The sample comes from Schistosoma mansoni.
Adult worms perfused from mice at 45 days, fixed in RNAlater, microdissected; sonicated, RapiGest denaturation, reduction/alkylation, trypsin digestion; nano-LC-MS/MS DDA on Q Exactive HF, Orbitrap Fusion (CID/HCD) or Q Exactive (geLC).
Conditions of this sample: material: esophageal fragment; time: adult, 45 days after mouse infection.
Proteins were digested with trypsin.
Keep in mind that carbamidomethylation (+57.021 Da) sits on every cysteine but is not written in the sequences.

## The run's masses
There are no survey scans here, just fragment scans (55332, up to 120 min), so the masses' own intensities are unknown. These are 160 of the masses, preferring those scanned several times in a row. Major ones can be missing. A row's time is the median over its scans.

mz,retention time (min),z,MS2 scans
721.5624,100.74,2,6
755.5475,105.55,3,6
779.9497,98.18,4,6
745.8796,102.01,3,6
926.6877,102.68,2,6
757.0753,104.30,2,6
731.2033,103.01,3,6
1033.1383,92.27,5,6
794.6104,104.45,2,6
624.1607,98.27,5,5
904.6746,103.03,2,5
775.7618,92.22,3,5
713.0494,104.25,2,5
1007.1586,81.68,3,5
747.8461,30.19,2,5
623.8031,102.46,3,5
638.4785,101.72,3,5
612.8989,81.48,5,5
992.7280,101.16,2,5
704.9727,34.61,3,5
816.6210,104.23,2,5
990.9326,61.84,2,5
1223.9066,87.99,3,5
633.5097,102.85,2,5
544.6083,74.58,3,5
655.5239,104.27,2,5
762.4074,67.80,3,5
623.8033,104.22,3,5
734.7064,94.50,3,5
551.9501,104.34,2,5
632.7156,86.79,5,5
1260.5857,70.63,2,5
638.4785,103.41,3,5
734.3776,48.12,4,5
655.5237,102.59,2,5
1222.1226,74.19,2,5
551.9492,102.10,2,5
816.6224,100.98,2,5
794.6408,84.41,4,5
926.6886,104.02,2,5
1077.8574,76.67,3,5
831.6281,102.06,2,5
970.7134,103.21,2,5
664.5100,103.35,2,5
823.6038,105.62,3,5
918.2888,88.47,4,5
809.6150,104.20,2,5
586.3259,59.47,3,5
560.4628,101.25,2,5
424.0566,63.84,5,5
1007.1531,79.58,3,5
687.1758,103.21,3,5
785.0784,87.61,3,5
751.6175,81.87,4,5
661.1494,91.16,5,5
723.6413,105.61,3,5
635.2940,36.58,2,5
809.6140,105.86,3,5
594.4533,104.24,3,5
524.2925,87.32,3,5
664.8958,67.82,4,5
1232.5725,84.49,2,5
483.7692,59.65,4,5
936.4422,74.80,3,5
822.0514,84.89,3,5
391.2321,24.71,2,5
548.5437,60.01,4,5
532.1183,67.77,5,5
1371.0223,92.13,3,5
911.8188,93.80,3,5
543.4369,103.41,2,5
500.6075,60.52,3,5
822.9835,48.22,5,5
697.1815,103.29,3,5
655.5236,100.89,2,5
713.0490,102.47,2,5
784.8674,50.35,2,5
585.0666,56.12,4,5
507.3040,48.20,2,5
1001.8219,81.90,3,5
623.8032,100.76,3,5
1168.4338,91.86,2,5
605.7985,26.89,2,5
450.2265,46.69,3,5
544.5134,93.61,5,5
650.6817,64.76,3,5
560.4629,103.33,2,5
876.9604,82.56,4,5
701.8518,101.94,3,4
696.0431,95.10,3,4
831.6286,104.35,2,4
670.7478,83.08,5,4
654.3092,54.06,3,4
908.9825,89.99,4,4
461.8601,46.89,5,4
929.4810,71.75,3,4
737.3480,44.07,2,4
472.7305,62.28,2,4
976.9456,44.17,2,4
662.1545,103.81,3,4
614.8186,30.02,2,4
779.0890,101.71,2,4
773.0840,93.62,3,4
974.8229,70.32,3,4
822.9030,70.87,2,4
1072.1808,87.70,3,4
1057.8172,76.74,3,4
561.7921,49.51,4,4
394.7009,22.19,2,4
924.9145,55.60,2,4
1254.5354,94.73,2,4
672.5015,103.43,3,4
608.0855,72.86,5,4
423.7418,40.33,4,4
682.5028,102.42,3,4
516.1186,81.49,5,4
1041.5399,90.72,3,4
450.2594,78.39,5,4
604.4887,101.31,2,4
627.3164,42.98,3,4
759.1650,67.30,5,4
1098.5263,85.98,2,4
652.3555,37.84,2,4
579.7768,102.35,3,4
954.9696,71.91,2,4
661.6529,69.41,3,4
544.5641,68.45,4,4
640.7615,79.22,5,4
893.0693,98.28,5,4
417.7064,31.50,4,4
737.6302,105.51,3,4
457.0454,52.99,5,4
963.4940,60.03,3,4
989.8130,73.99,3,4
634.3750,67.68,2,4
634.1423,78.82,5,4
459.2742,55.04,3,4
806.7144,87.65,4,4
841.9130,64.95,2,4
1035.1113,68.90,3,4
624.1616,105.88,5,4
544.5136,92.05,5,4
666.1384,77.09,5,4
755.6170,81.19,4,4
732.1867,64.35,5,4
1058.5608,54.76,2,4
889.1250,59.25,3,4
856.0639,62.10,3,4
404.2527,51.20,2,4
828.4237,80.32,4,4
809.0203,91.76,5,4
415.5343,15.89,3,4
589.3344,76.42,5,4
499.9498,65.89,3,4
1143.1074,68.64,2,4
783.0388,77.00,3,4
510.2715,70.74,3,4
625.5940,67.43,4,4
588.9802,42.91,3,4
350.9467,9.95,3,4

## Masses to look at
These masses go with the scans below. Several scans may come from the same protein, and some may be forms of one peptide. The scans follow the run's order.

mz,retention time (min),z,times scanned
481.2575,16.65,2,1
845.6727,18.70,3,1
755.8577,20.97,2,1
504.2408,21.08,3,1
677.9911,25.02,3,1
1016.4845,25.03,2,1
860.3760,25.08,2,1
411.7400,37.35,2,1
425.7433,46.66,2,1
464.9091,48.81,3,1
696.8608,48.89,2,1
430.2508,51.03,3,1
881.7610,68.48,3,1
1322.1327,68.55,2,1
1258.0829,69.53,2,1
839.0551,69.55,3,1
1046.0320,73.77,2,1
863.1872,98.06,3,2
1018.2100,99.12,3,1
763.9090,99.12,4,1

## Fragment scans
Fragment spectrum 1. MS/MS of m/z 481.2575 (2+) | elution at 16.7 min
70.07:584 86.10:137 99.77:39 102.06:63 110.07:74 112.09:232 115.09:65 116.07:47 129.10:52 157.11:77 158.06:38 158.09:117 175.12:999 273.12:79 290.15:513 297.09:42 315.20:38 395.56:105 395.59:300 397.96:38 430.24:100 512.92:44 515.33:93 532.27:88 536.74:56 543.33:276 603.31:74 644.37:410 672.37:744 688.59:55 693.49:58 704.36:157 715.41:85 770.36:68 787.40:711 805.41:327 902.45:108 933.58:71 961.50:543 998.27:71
Peptide candidates:
1. RTTALEDR (99%)
From: Glucose transport protein (GTP1, Q26579)
Explained peaks: 86.10 [immonium L/I] | 102.06 [immonium E] | 112.09 [immonium R-NH3] | 157.11 [y1-H2O] | 158.09 [y1-NH3] | 175.12 [y1] | 273.12 [y2-NH3] | 290.15 [y2] | 430.24 [b4] | 515.33 [a5] | 532.27 [y4] | 543.33 [b5] | 603.31 [y5] | 644.37 [a6] | 672.37 [b6] | 704.36 [y6] | 770.36 [b7-NH3] | 787.40 [b7] | 805.41 [y7] | 961.50 [prec]

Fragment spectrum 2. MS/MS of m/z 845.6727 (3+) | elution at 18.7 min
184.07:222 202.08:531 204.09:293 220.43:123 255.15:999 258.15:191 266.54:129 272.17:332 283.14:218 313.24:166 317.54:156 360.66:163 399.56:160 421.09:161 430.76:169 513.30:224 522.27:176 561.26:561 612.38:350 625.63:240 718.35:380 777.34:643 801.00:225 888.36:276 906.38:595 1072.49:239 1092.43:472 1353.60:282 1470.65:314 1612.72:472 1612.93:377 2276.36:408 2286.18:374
Peptide candidates:
1. GGSVTDGDAHEDTSNGEETDNGNEK (90%)
From: Agenet-like domain-containing protein (A0A3Q0KGB7)
Explained peaks: 184.07 [b3-H2O] | 202.08 [b3] | 258.15 [y2-H2O] | 283.14 [b4-H2O] | 561.26 [y5] | 777.34 [y7] | 888.36 [y16 2+] | 906.38 [y8] | 1092.43 [y10]

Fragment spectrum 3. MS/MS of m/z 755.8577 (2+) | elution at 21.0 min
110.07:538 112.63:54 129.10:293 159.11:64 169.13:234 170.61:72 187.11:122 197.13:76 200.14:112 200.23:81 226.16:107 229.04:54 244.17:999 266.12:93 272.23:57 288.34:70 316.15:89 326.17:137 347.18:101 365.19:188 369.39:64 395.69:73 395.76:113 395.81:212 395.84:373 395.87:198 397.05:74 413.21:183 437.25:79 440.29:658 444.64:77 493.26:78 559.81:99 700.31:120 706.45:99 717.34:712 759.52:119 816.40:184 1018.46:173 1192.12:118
Peptide candidates:
1. NIHQSDVPNNNMK (90%)
From: Agenet-like domain-containing protein (A0A3Q0KGB7)
Explained peaks: 110.07 [immonium H] | 129.10 [y1-H2O] | 200.14 [a2] | 347.18 [b3-H2O] | 365.19 [b3] | 493.26 [b4] | 700.31 [y6-NH3] | 717.34 [y6] | 816.40 [y7] | 1018.46 [y9]

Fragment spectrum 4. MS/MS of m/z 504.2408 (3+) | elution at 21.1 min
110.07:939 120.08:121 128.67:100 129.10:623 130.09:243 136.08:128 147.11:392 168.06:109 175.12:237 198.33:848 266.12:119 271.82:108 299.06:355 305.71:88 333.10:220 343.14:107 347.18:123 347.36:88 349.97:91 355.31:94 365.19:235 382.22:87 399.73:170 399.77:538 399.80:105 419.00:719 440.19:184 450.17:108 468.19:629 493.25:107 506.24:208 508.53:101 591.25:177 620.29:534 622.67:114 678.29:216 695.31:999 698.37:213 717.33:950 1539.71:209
Same neutral mass as scan 3, at another charge and at about the same time. Shared peaks include scan 3's b3, b4 and y6.
Peptide candidates:
1. NIHQSDVPNNNMK (99%)
From: Agenet-like domain-containing protein (A0A3Q0KGB7)
Explained peaks: 110.07 [immonium H] | 129.10 [y1-H2O] | 130.09 [y1-NH3] | 147.11 [y1] | 266.12 [internal HQ] | 343.14 [internal NNN] | 347.18 [b3-H2O] | 365.19 [b3] | 440.19 [internal PNNN] | 468.19 [internal HQSD] | 493.25 [b4] | 506.24 [y4] | 620.29 [y5] | 678.29 [b6-NH3] | 695.31 [b6] | 717.33 [y6]

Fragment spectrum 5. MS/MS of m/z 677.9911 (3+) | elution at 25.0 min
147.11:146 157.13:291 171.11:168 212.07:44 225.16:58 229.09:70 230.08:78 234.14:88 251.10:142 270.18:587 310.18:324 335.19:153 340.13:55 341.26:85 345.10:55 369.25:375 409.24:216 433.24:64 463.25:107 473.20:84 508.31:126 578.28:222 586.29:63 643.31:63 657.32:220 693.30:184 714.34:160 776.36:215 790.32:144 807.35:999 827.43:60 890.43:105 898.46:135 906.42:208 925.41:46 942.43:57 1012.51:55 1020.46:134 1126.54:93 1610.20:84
Peptide candidates:
1. AIKNDDLGANNVNDDQTSK (98%)
From: Agenet-like domain-containing protein (A0A3Q0KGB7)
Explained peaks: 147.11 [y1] | 157.13 [a2] | 171.11 [internal LG] | 229.09 [internal NN] | 230.08 [internal ND] | 234.14 [y2] | 335.19 [y3] | 345.10 [internal NDD] | 463.25 [y4] | 473.20 [internal KNDD] | 578.28 [y5] | 657.32 [b6] | 693.30 [y6] | 776.36 [b15-H2O 2+] | 790.32 [y7-NH3] | 807.35 [y7] | 827.43 [b8] | 898.46 [b9] | 906.42 [y8] | 1012.51 [b10] | 1020.46 [y9] | 1126.54 [b11]

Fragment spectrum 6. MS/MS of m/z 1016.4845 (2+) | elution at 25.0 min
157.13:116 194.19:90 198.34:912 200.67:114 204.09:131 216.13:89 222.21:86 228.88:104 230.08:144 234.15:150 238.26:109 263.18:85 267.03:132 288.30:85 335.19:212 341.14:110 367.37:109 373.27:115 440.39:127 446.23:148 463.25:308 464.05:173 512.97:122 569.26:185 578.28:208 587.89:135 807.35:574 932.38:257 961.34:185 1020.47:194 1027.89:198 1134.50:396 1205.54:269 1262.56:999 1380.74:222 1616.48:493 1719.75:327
Same neutral mass as scan 5, in a different charge state and at about the same time. Recurring here: that scan's y2, y3, y4, y5, y7 and y9.
Peptide candidates:
1. AIKNDDLGANNVNDDQTSK (99%)
From: Agenet-like domain-containing protein (A0A3Q0KGB7)
Explained peaks: 157.13 [a2] | 216.13 [y2-H2O] | 230.08 [internal ND] | 234.15 [y2] | 335.19 [y3] | 446.23 [y4-NH3] | 463.25 [y4] | 578.28 [y5] | 807.35 [y7] | 1020.47 [y9] | 1134.50 [y10] | 1205.54 [y11] | 1262.56 [y12] | 1719.75 [y16]

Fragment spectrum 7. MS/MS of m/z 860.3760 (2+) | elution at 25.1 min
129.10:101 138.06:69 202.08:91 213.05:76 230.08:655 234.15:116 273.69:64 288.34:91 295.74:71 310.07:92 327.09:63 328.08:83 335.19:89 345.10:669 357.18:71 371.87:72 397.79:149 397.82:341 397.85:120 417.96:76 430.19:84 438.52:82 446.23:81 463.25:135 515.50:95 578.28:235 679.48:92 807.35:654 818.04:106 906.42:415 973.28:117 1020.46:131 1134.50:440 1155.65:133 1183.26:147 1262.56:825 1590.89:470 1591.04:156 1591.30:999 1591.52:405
Compared with scan 5, the neutral mass is about 312.21 Da lighter. Recurring here: that scan's y2, y3, y4, y5, y7, y8 and y9. Shifted by that mass: scan 5's b6 to 345.10 (b3 here).
Peptide candidates:
1. NDDLGANNVNDDQTSK (99%)
From: Agenet-like domain-containing protein (A0A3Q0KGB7)
Explained peaks: 129.10 [y1-H2O] | 202.08 [a2] | 213.05 [b2-NH3] | 230.08 [b2] | 234.15 [y2] | 327.09 [b3-H2O] | 328.08 [b3-NH3] | 335.19 [y3] | 345.10 [b3] | 357.18 [internal DLGA] | 446.23 [y4-NH3] | 463.25 [y4] | 578.28 [y5] | 807.35 [y7] | 906.42 [y8] | 1020.46 [y9] | 1134.50 [y10] | 1262.56 [y12]

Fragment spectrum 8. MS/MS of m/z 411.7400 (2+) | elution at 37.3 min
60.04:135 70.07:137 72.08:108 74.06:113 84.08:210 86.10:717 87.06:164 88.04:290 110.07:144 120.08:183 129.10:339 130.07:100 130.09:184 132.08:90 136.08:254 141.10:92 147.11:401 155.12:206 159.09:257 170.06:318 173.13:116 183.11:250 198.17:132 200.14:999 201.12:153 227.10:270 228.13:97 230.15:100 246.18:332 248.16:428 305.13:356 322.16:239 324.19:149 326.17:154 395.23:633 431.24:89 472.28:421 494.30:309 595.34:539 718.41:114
Peptide candidates:
1. NLTVFTK (99%)
From: Glucose transport protein (GTP1, Q26579)
Explained peaks: 72.08 [immonium V] | 74.06 [immonium T] | 84.08 [immonium K-NH3] | 86.10 [immonium L/I] | 87.06 [a1] | 120.08 [immonium F] | 129.10 [y1-H2O] | 130.09 [y1-NH3] | 147.11 [y1] | 173.13 [internal TV-CO] | 183.11 [internal TV-H2O] | 200.14 [a2] | 201.12 [internal TV] | 228.13 [b2] | 230.15 [y2-H2O] | 248.16 [y2] | 395.23 [y3] | 494.30 [y4] | 595.34 [y5]

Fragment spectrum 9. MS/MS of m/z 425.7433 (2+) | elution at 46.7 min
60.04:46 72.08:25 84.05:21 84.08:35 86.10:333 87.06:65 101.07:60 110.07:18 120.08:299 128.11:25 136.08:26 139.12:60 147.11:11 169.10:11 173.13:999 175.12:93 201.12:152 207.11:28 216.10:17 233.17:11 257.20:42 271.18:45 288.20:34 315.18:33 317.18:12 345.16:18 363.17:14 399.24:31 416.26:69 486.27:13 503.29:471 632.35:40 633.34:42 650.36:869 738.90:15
Peptide candidates:
1. SLFSQLR (99%)
From: Agenet-like domain-containing protein (A0A3Q0KGB7)
Explained peaks: 60.04 [a1] | 84.05 [immonium Q-NH3] | 86.10 [immonium L/I] | 101.07 [immonium Q] | 120.08 [immonium F] | 173.13 [a2] | 175.12 [y1] | 201.12 [b2] | 216.10 [internal SQ] | 271.18 [y2-NH3] | 288.20 [y2] | 317.18 [y5-NH3 2+] | 345.16 [internal FSQ-H2O] | 363.17 [internal FSQ] | 399.24 [y3-NH3] | 416.26 [y3] | 486.27 [y4-NH3] | 503.29 [y4] | 632.35 [y5-H2O] | 633.34 [y5-NH3] | 650.36 [y5]

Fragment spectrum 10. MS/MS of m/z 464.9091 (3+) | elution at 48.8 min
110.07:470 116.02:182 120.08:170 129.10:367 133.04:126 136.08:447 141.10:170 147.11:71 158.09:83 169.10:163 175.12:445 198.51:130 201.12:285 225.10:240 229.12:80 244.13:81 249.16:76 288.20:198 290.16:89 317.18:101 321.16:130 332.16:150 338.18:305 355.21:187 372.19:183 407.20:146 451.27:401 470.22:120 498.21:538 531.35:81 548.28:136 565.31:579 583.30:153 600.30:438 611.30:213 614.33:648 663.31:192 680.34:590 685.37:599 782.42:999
Peptide candidates:
1. HSICIPAYLYR (99%)
From: Agenet-like domain-containing protein (A0A3Q0KGB7)
Explained peaks: 110.07 [immonium H] | 133.04 [immonium C(cam)] | 136.08 [immonium Y] | 141.10 [internal PA-CO] | 158.09 [y1-NH3] | 169.10 [internal PA] | 175.12 [y1] | 201.12 [internal SI] | 225.10 [b2] | 321.16 [y2-NH3] | 332.16 [internal PAY] | 338.18 [b3] | 451.27 [y3] | 470.22 [a4] | 498.21 [b4] | 583.30 [a5] | 611.30 [b5] | 614.33 [y4] | 685.37 [y5] | 782.42 [y6]

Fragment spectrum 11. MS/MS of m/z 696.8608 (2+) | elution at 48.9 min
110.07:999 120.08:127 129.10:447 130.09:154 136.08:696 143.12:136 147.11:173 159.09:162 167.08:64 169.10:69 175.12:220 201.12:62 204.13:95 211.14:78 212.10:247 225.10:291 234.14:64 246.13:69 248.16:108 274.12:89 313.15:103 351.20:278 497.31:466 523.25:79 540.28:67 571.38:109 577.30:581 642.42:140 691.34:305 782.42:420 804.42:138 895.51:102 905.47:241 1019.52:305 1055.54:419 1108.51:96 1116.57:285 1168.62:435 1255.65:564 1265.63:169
The same neutral mass as scan 10, in a different charge state and at about the same time. Recurring here: scan 10's b2, y1 and y6.
Peptide candidates:
1. HSICIPAYLYR (95%)
From: Agenet-like domain-containing protein (A0A3Q0KGB7)
Explained peaks: 110.07 [immonium H] | 136.08 [immonium Y] | 169.10 [internal PA] | 175.12 [y1] | 201.12 [internal SI] | 211.14 [internal IP] | 225.10 [b2] | 246.13 [internal IC-CO] | 274.12 [internal IC] | 782.42 [y6] | 895.51 [y7] | 1055.54 [b9] | 1168.62 [y9] | 1255.65 [y10]
Apparently also in the isolation window: YLPNTLNPEFGK (2+, m/z 696.86): 147.11 [y1] | 204.13 [y2] | 351.20 [y3] | 577.30 [y5] | 691.34 [y6] | 804.42 [y7] | 905.47 [y8] | 1019.52 [y9] | 1116.57 [y10]

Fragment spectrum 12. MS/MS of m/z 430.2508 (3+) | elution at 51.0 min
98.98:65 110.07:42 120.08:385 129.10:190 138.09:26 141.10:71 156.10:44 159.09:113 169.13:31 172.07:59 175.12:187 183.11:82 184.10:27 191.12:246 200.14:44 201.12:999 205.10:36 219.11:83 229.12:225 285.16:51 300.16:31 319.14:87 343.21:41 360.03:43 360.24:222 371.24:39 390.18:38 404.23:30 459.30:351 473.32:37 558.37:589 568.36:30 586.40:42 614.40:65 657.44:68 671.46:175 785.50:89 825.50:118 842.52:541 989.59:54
Peptide candidates:
1. DLAFGNIVVGKR (99%)
From: Glucose transport protein (GTP1, Q26579)
Explained peaks: 120.08 [immonium F] | 172.07 [internal GN] | 175.12 [y1] | 191.12 [internal AF-CO] | 201.12 [a2] | 205.10 [internal FG] | 219.11 [internal AF] | 229.12 [b2] | 285.16 [internal GNI] | 300.16 [b3] | 319.14 [internal FGN] | 343.21 [y3-NH3] | 360.24 [y3] | 390.18 [internal AFGN] | 459.30 [y4] | 558.37 [y5] | 671.46 [y6] | 785.50 [y7] | 825.50 [y8-NH3] | 842.52 [y8] | 989.59 [y9]

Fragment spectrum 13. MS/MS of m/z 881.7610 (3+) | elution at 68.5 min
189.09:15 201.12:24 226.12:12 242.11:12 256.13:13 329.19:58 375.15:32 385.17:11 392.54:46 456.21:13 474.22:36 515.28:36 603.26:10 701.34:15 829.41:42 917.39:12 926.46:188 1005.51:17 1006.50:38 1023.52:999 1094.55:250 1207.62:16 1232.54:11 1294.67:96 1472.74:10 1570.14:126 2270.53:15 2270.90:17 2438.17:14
Peptide candidates:
1. STADVETSGSVESVSIAPPGAWWPGR (99%)
From: Agenet-like domain-containing protein (A0A3Q0KGB7)
Explained peaks: 189.09 [b2] | 201.12 [internal SI] | 226.12 [internal PGA] | 242.11 [b3-H2O] | 329.19 [y3] | 375.15 [b4] | 456.21 [b5-H2O] | 474.22 [b5] | 515.28 [y4] | 603.26 [b6] | 701.34 [y5] | 829.41 [y7] | 917.39 [b10-H2O] | 926.46 [y8] | 1006.50 [y9-NH3] | 1023.52 [y9] | 1094.55 [y10] | 1232.54 [b13-H2O] | 1294.67 [y12] | 2438.17 [y24-NH3]

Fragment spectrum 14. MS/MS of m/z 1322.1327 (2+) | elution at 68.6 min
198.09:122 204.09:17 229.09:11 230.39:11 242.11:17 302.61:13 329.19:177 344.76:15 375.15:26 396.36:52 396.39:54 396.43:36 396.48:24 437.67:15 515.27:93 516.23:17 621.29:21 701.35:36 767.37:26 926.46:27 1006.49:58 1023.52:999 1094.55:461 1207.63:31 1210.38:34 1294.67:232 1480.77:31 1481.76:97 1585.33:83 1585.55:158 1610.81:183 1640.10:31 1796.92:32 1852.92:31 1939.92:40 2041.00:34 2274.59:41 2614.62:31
The same neutral mass as scan 13, at another charge and at about the same time. The peaks in common include scan 13's b4, y3, y4, y5, y8, y9, y10 and y12.
Peptide candidates:
1. STADVETSGSVESVSIAPPGAWWPGR (90%)
From: Agenet-like domain-containing protein (A0A3Q0KGB7)
Explained peaks: 242.11 [b3-H2O] | 329.19 [y3] | 375.15 [b4] | 515.27 [y4] | 701.35 [y5] | 926.46 [y8] | 1006.49 [y9-NH3] | 1023.52 [y9] | 1094.55 [y10] | 1207.63 [y11] | 1294.67 [y12] | 1480.77 [y14] | 1852.92 [y18] | 2041.00 [y20]

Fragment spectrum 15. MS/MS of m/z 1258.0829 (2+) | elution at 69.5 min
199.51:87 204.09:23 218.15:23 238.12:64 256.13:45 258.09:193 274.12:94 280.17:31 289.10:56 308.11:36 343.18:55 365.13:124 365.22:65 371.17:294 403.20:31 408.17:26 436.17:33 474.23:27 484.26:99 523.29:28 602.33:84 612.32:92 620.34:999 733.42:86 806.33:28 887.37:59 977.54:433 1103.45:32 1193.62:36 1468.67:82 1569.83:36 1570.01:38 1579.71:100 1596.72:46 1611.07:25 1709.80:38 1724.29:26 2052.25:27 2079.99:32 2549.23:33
Peptide candidates:
1. FCGAPCLIQCDSEPFLPGTFAK (99%)
From: Agenet-like domain-containing protein (A0A3Q0KGB7)
Explained peaks: 218.15 [y2] | 238.12 [internal PGT-H2O] | 256.13 [internal PGT] | 258.09 [internal PC] | 289.10 [internal QC] | 308.11 [b2] | 365.13 [b3] | 365.22 [y3] | 371.17 [internal PCL] | 403.20 [internal PGTF] | 408.17 [a4] | 436.17 [b4] | 474.23 [internal PGTFA] | 484.26 [internal PCLI] | 523.29 [y5] | 602.33 [y6-H2O] | 612.32 [internal PCLIQ] | 620.34 [y6] | 733.42 [y7] | 806.33 [b7] | 977.54 [y9] | 1193.62 [y11] | 1468.67 [y13] | 1579.71 [y14-NH3] | 1596.72 [y14] | 1709.80 [y15] | 2079.99 [y18]

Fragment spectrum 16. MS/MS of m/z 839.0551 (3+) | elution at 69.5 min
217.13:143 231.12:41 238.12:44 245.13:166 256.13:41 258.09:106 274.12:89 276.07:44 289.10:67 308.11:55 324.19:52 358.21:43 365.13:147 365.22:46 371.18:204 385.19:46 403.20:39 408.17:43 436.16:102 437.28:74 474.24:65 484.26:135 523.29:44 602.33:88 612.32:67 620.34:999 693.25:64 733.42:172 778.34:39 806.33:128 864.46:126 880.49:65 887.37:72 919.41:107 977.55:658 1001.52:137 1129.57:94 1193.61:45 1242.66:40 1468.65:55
The same neutral mass as scan 15, in a different charge state and at about the same time. Shared peaks include that scan's b4, b7, y3, y5, y6, y7, y9 and y11.
Peptide candidates:
1. FCGAPCLIQCDSEPFLPGTFAK (99%)
From: Agenet-like domain-containing protein (A0A3Q0KGB7)
Explained peaks: 217.13 [internal PF-CO] | 238.12 [internal PGT-H2O] | 245.13 [internal PF] | 256.13 [internal PGT] | 258.09 [internal PC] | 276.07 [internal CD] | 289.10 [internal QC] | 308.11 [b2] | 358.21 [y7-H2O 2+] | 365.13 [b3] | 365.22 [y3] | 371.18 [internal PCL] | 403.20 [internal PGTF] | 408.17 [a4] | 436.16 [b4] | 474.24 [internal PGTFA] | 484.26 [internal PCLI] | 523.29 [y5] | 602.33 [y6-H2O] | 612.32 [internal PCLIQ] | 620.34 [y6] | 693.25 [b6] | 733.42 [y7] | 778.34 [a7] | 806.33 [b7] | 880.49 [y8] | 919.41 [b8] | 977.55 [y9] | 1193.61 [y11]

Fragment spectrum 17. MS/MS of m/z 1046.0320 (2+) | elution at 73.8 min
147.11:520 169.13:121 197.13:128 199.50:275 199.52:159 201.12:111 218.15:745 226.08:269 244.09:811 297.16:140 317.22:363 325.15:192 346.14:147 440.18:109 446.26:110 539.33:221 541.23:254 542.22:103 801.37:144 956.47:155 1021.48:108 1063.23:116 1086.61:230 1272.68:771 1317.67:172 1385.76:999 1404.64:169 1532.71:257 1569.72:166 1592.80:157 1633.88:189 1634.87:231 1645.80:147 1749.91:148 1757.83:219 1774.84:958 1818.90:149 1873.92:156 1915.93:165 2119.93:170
Peptide candidates:
1. ENVDTFIGELREEIEVAK (99%)
From: Glucose transport protein (GTP1, Q26579)
Explained peaks: 147.11 [y1] | 201.12 [y2-NH3] | 218.15 [y2] | 226.08 [b2-H2O] | 244.09 [b2] | 317.22 [y3] | 325.15 [b3-H2O] | 440.18 [b4-H2O] | 446.26 [y4] | 541.23 [b5-H2O] | 801.37 [b7-H2O] | 1086.61 [y9] | 1272.68 [y11] | 1385.76 [y12] | 1532.71 [b13] | 1633.88 [y14] | 1645.80 [b14] | 1757.83 [b15-NH3] | 1774.84 [b15] | 1873.92 [b16]

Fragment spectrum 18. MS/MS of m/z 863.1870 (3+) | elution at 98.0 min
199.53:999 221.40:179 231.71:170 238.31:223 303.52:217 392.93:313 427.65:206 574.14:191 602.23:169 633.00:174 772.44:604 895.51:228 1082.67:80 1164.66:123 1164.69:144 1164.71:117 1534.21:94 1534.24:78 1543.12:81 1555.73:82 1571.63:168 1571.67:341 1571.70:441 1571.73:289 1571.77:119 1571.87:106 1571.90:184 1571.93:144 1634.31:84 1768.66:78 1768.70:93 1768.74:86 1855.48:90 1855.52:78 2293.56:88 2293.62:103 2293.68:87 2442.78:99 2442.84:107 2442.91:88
Peptide candidates:
1. RNGLILNNVIGIIGGVIVGPCVLVK (50%)
From: Glucose transport protein (GTP1, Q26579), if the peptide is right
Explained peaks: 772.44 [y7] | 895.51 [b8] | 1164.69 [b11]

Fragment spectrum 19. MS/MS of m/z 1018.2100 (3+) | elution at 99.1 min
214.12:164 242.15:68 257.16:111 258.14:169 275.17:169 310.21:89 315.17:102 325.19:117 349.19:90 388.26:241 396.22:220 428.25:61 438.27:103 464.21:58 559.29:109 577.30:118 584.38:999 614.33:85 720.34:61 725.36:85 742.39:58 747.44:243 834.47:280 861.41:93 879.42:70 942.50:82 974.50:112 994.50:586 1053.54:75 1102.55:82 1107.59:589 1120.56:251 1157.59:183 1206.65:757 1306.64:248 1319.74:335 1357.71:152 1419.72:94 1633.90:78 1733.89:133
Peptide candidates:
1. AAAYSLSQSIQWLSNLIVLCSYPVIQK (99%)
From: Glucose transport protein (GTP1, Q26579)
Explained peaks: 214.12 [b3] | 242.15 [internal IQ] | 257.16 [y2-H2O] | 258.14 [y2-NH3] | 275.17 [y2] | 310.21 [internal PVI] | 315.17 [internal LSN] | 388.26 [y3] | 438.27 [internal PVIQ] | 464.21 [b5] | 559.29 [b6-H2O] | 577.30 [b6] | 584.38 [y5] | 747.44 [y6] | 834.47 [y7] | 861.41 [b9-H2O] | 879.42 [b9] | 974.50 [b10-H2O] | 994.50 [y8] | 1102.55 [b11-H2O] | 1107.59 [y9] | 1120.56 [b11] | 1206.65 [y10] | 1306.64 [b12] | 1319.74 [y11] | 1419.72 [b13] | 1633.90 [y14] | 1733.89 [b16]

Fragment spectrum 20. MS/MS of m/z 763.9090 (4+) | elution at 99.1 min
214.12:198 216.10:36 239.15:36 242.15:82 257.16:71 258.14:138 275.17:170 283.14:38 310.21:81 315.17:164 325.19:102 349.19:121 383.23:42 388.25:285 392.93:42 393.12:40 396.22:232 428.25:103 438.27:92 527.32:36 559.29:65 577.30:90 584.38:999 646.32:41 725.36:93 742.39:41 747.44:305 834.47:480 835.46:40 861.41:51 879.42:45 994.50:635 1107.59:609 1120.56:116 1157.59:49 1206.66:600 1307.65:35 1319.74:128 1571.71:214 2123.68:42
Same neutral mass as scan 19, in a different charge state and at about the same time. Shared peaks include scan 19's y3, y5, y6, y7, y8, y9, y10 and y11.
Peptide candidates:
1. AAAYSLSQSIQWLSNLIVLCSYPVIQK (99%)
From: Glucose transport protein (GTP1, Q26579)
Explained peaks: 214.12 [b3] | 216.10 [internal SQ] | 242.15 [internal IQ] | 257.16 [y2-H2O] | 258.14 [y2-NH3] | 275.17 [y2] | 310.21 [internal PVI] | 315.17 [internal LSN] | 388.25 [y3] | 428.25 [internal LSNL] | 438.27 [internal PVIQ] | 559.29 [b6-H2O] | 577.30 [b6] | 584.38 [y5] | 646.32 [b7-H2O] | 747.44 [y6] | 834.47 [y7] | 861.41 [b9-H2O] | 879.42 [b9] | 994.50 [y8] | 1107.59 [y9] | 1120.56 [b11] | 1206.66 [y10] | 1319.74 [y11]

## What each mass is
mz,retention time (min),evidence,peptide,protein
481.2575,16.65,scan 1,RTTALEDR,GTP1
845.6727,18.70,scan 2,GGSVTDGDAHEDTSNGEETDNGNEK,Agenet-like domain-containing protein (A0A3Q0KGB7)
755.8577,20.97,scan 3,NIHQSDVPNNNMK,Agenet-like domain-containing protein (A0A3Q0KGB7)
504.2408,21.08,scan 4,NIHQSDVPNNNMK,Agenet-like domain-containing protein (A0A3Q0KGB7)
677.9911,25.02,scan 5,AIKNDDLGANNVNDDQTSK,Agenet-like domain-containing protein (A0A3Q0KGB7)
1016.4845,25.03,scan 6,AIKNDDLGANNVNDDQTSK,Agenet-like domain-containing protein (A0A3Q0KGB7)
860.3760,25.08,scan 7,NDDLGANNVNDDQTSK,Agenet-like domain-containing protein (A0A3Q0KGB7)
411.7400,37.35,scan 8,NLTVFTK,GTP1
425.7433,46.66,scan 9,SLFSQLR,Agenet-like domain-containing protein (A0A3Q0KGB7)
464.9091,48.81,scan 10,HSICIPAYLYR,Agenet-like domain-containing protein (A0A3Q0KGB7)
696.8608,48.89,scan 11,HSICIPAYLYR,Agenet-like domain-containing protein (A0A3Q0KGB7)
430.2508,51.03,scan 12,DLAFGNIVVGKR,GTP1
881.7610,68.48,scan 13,STADVETSGSVESVSIAPPGAWWPGR,Agenet-like domain-containing protein (A0A3Q0KGB7)
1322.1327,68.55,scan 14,STADVETSGSVESVSIAPPGAWWPGR,Agenet-like domain-containing protein (A0A3Q0KGB7)
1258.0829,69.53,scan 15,FCGAPCLIQCDSEPFLPGTFAK,Agenet-like domain-containing protein (A0A3Q0KGB7)
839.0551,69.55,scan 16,FCGAPCLIQCDSEPFLPGTFAK,Agenet-like domain-containing protein (A0A3Q0KGB7)
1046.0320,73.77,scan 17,ENVDTFIGELREEIEVAK,GTP1
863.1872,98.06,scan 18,RNGLILNNVIGIIGGVIVGPCVLVK (uncertain),"GTP1, if the peptide is right"
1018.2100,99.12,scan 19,AAAYSLSQSIQWLSNLIVLCSYPVIQK,GTP1
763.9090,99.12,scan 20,AAAYSLSQSIQWLSNLIVLCSYPVIQK,GTP1

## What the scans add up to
- Scans 1, 8, 12, 17, 19 and 20: 5 peptides of Glucose transport protein (GTP1, Q26579). These scans cover residues 233-250, 406-432 and 471-496 of its 521 residues. Scan 18 may belong here too.
- Scans 2, 3, 4, 5, 6, 7, 9, 10, 11, 13, 14, 15 and 16: 8 peptides of Agenet-like domain-containing protein (A0A3Q0KGB7). These scans cover residues 100-125, 226-236, 250-271, 558-582, 642-648, 719-731 and 763-781 of its 799 residues.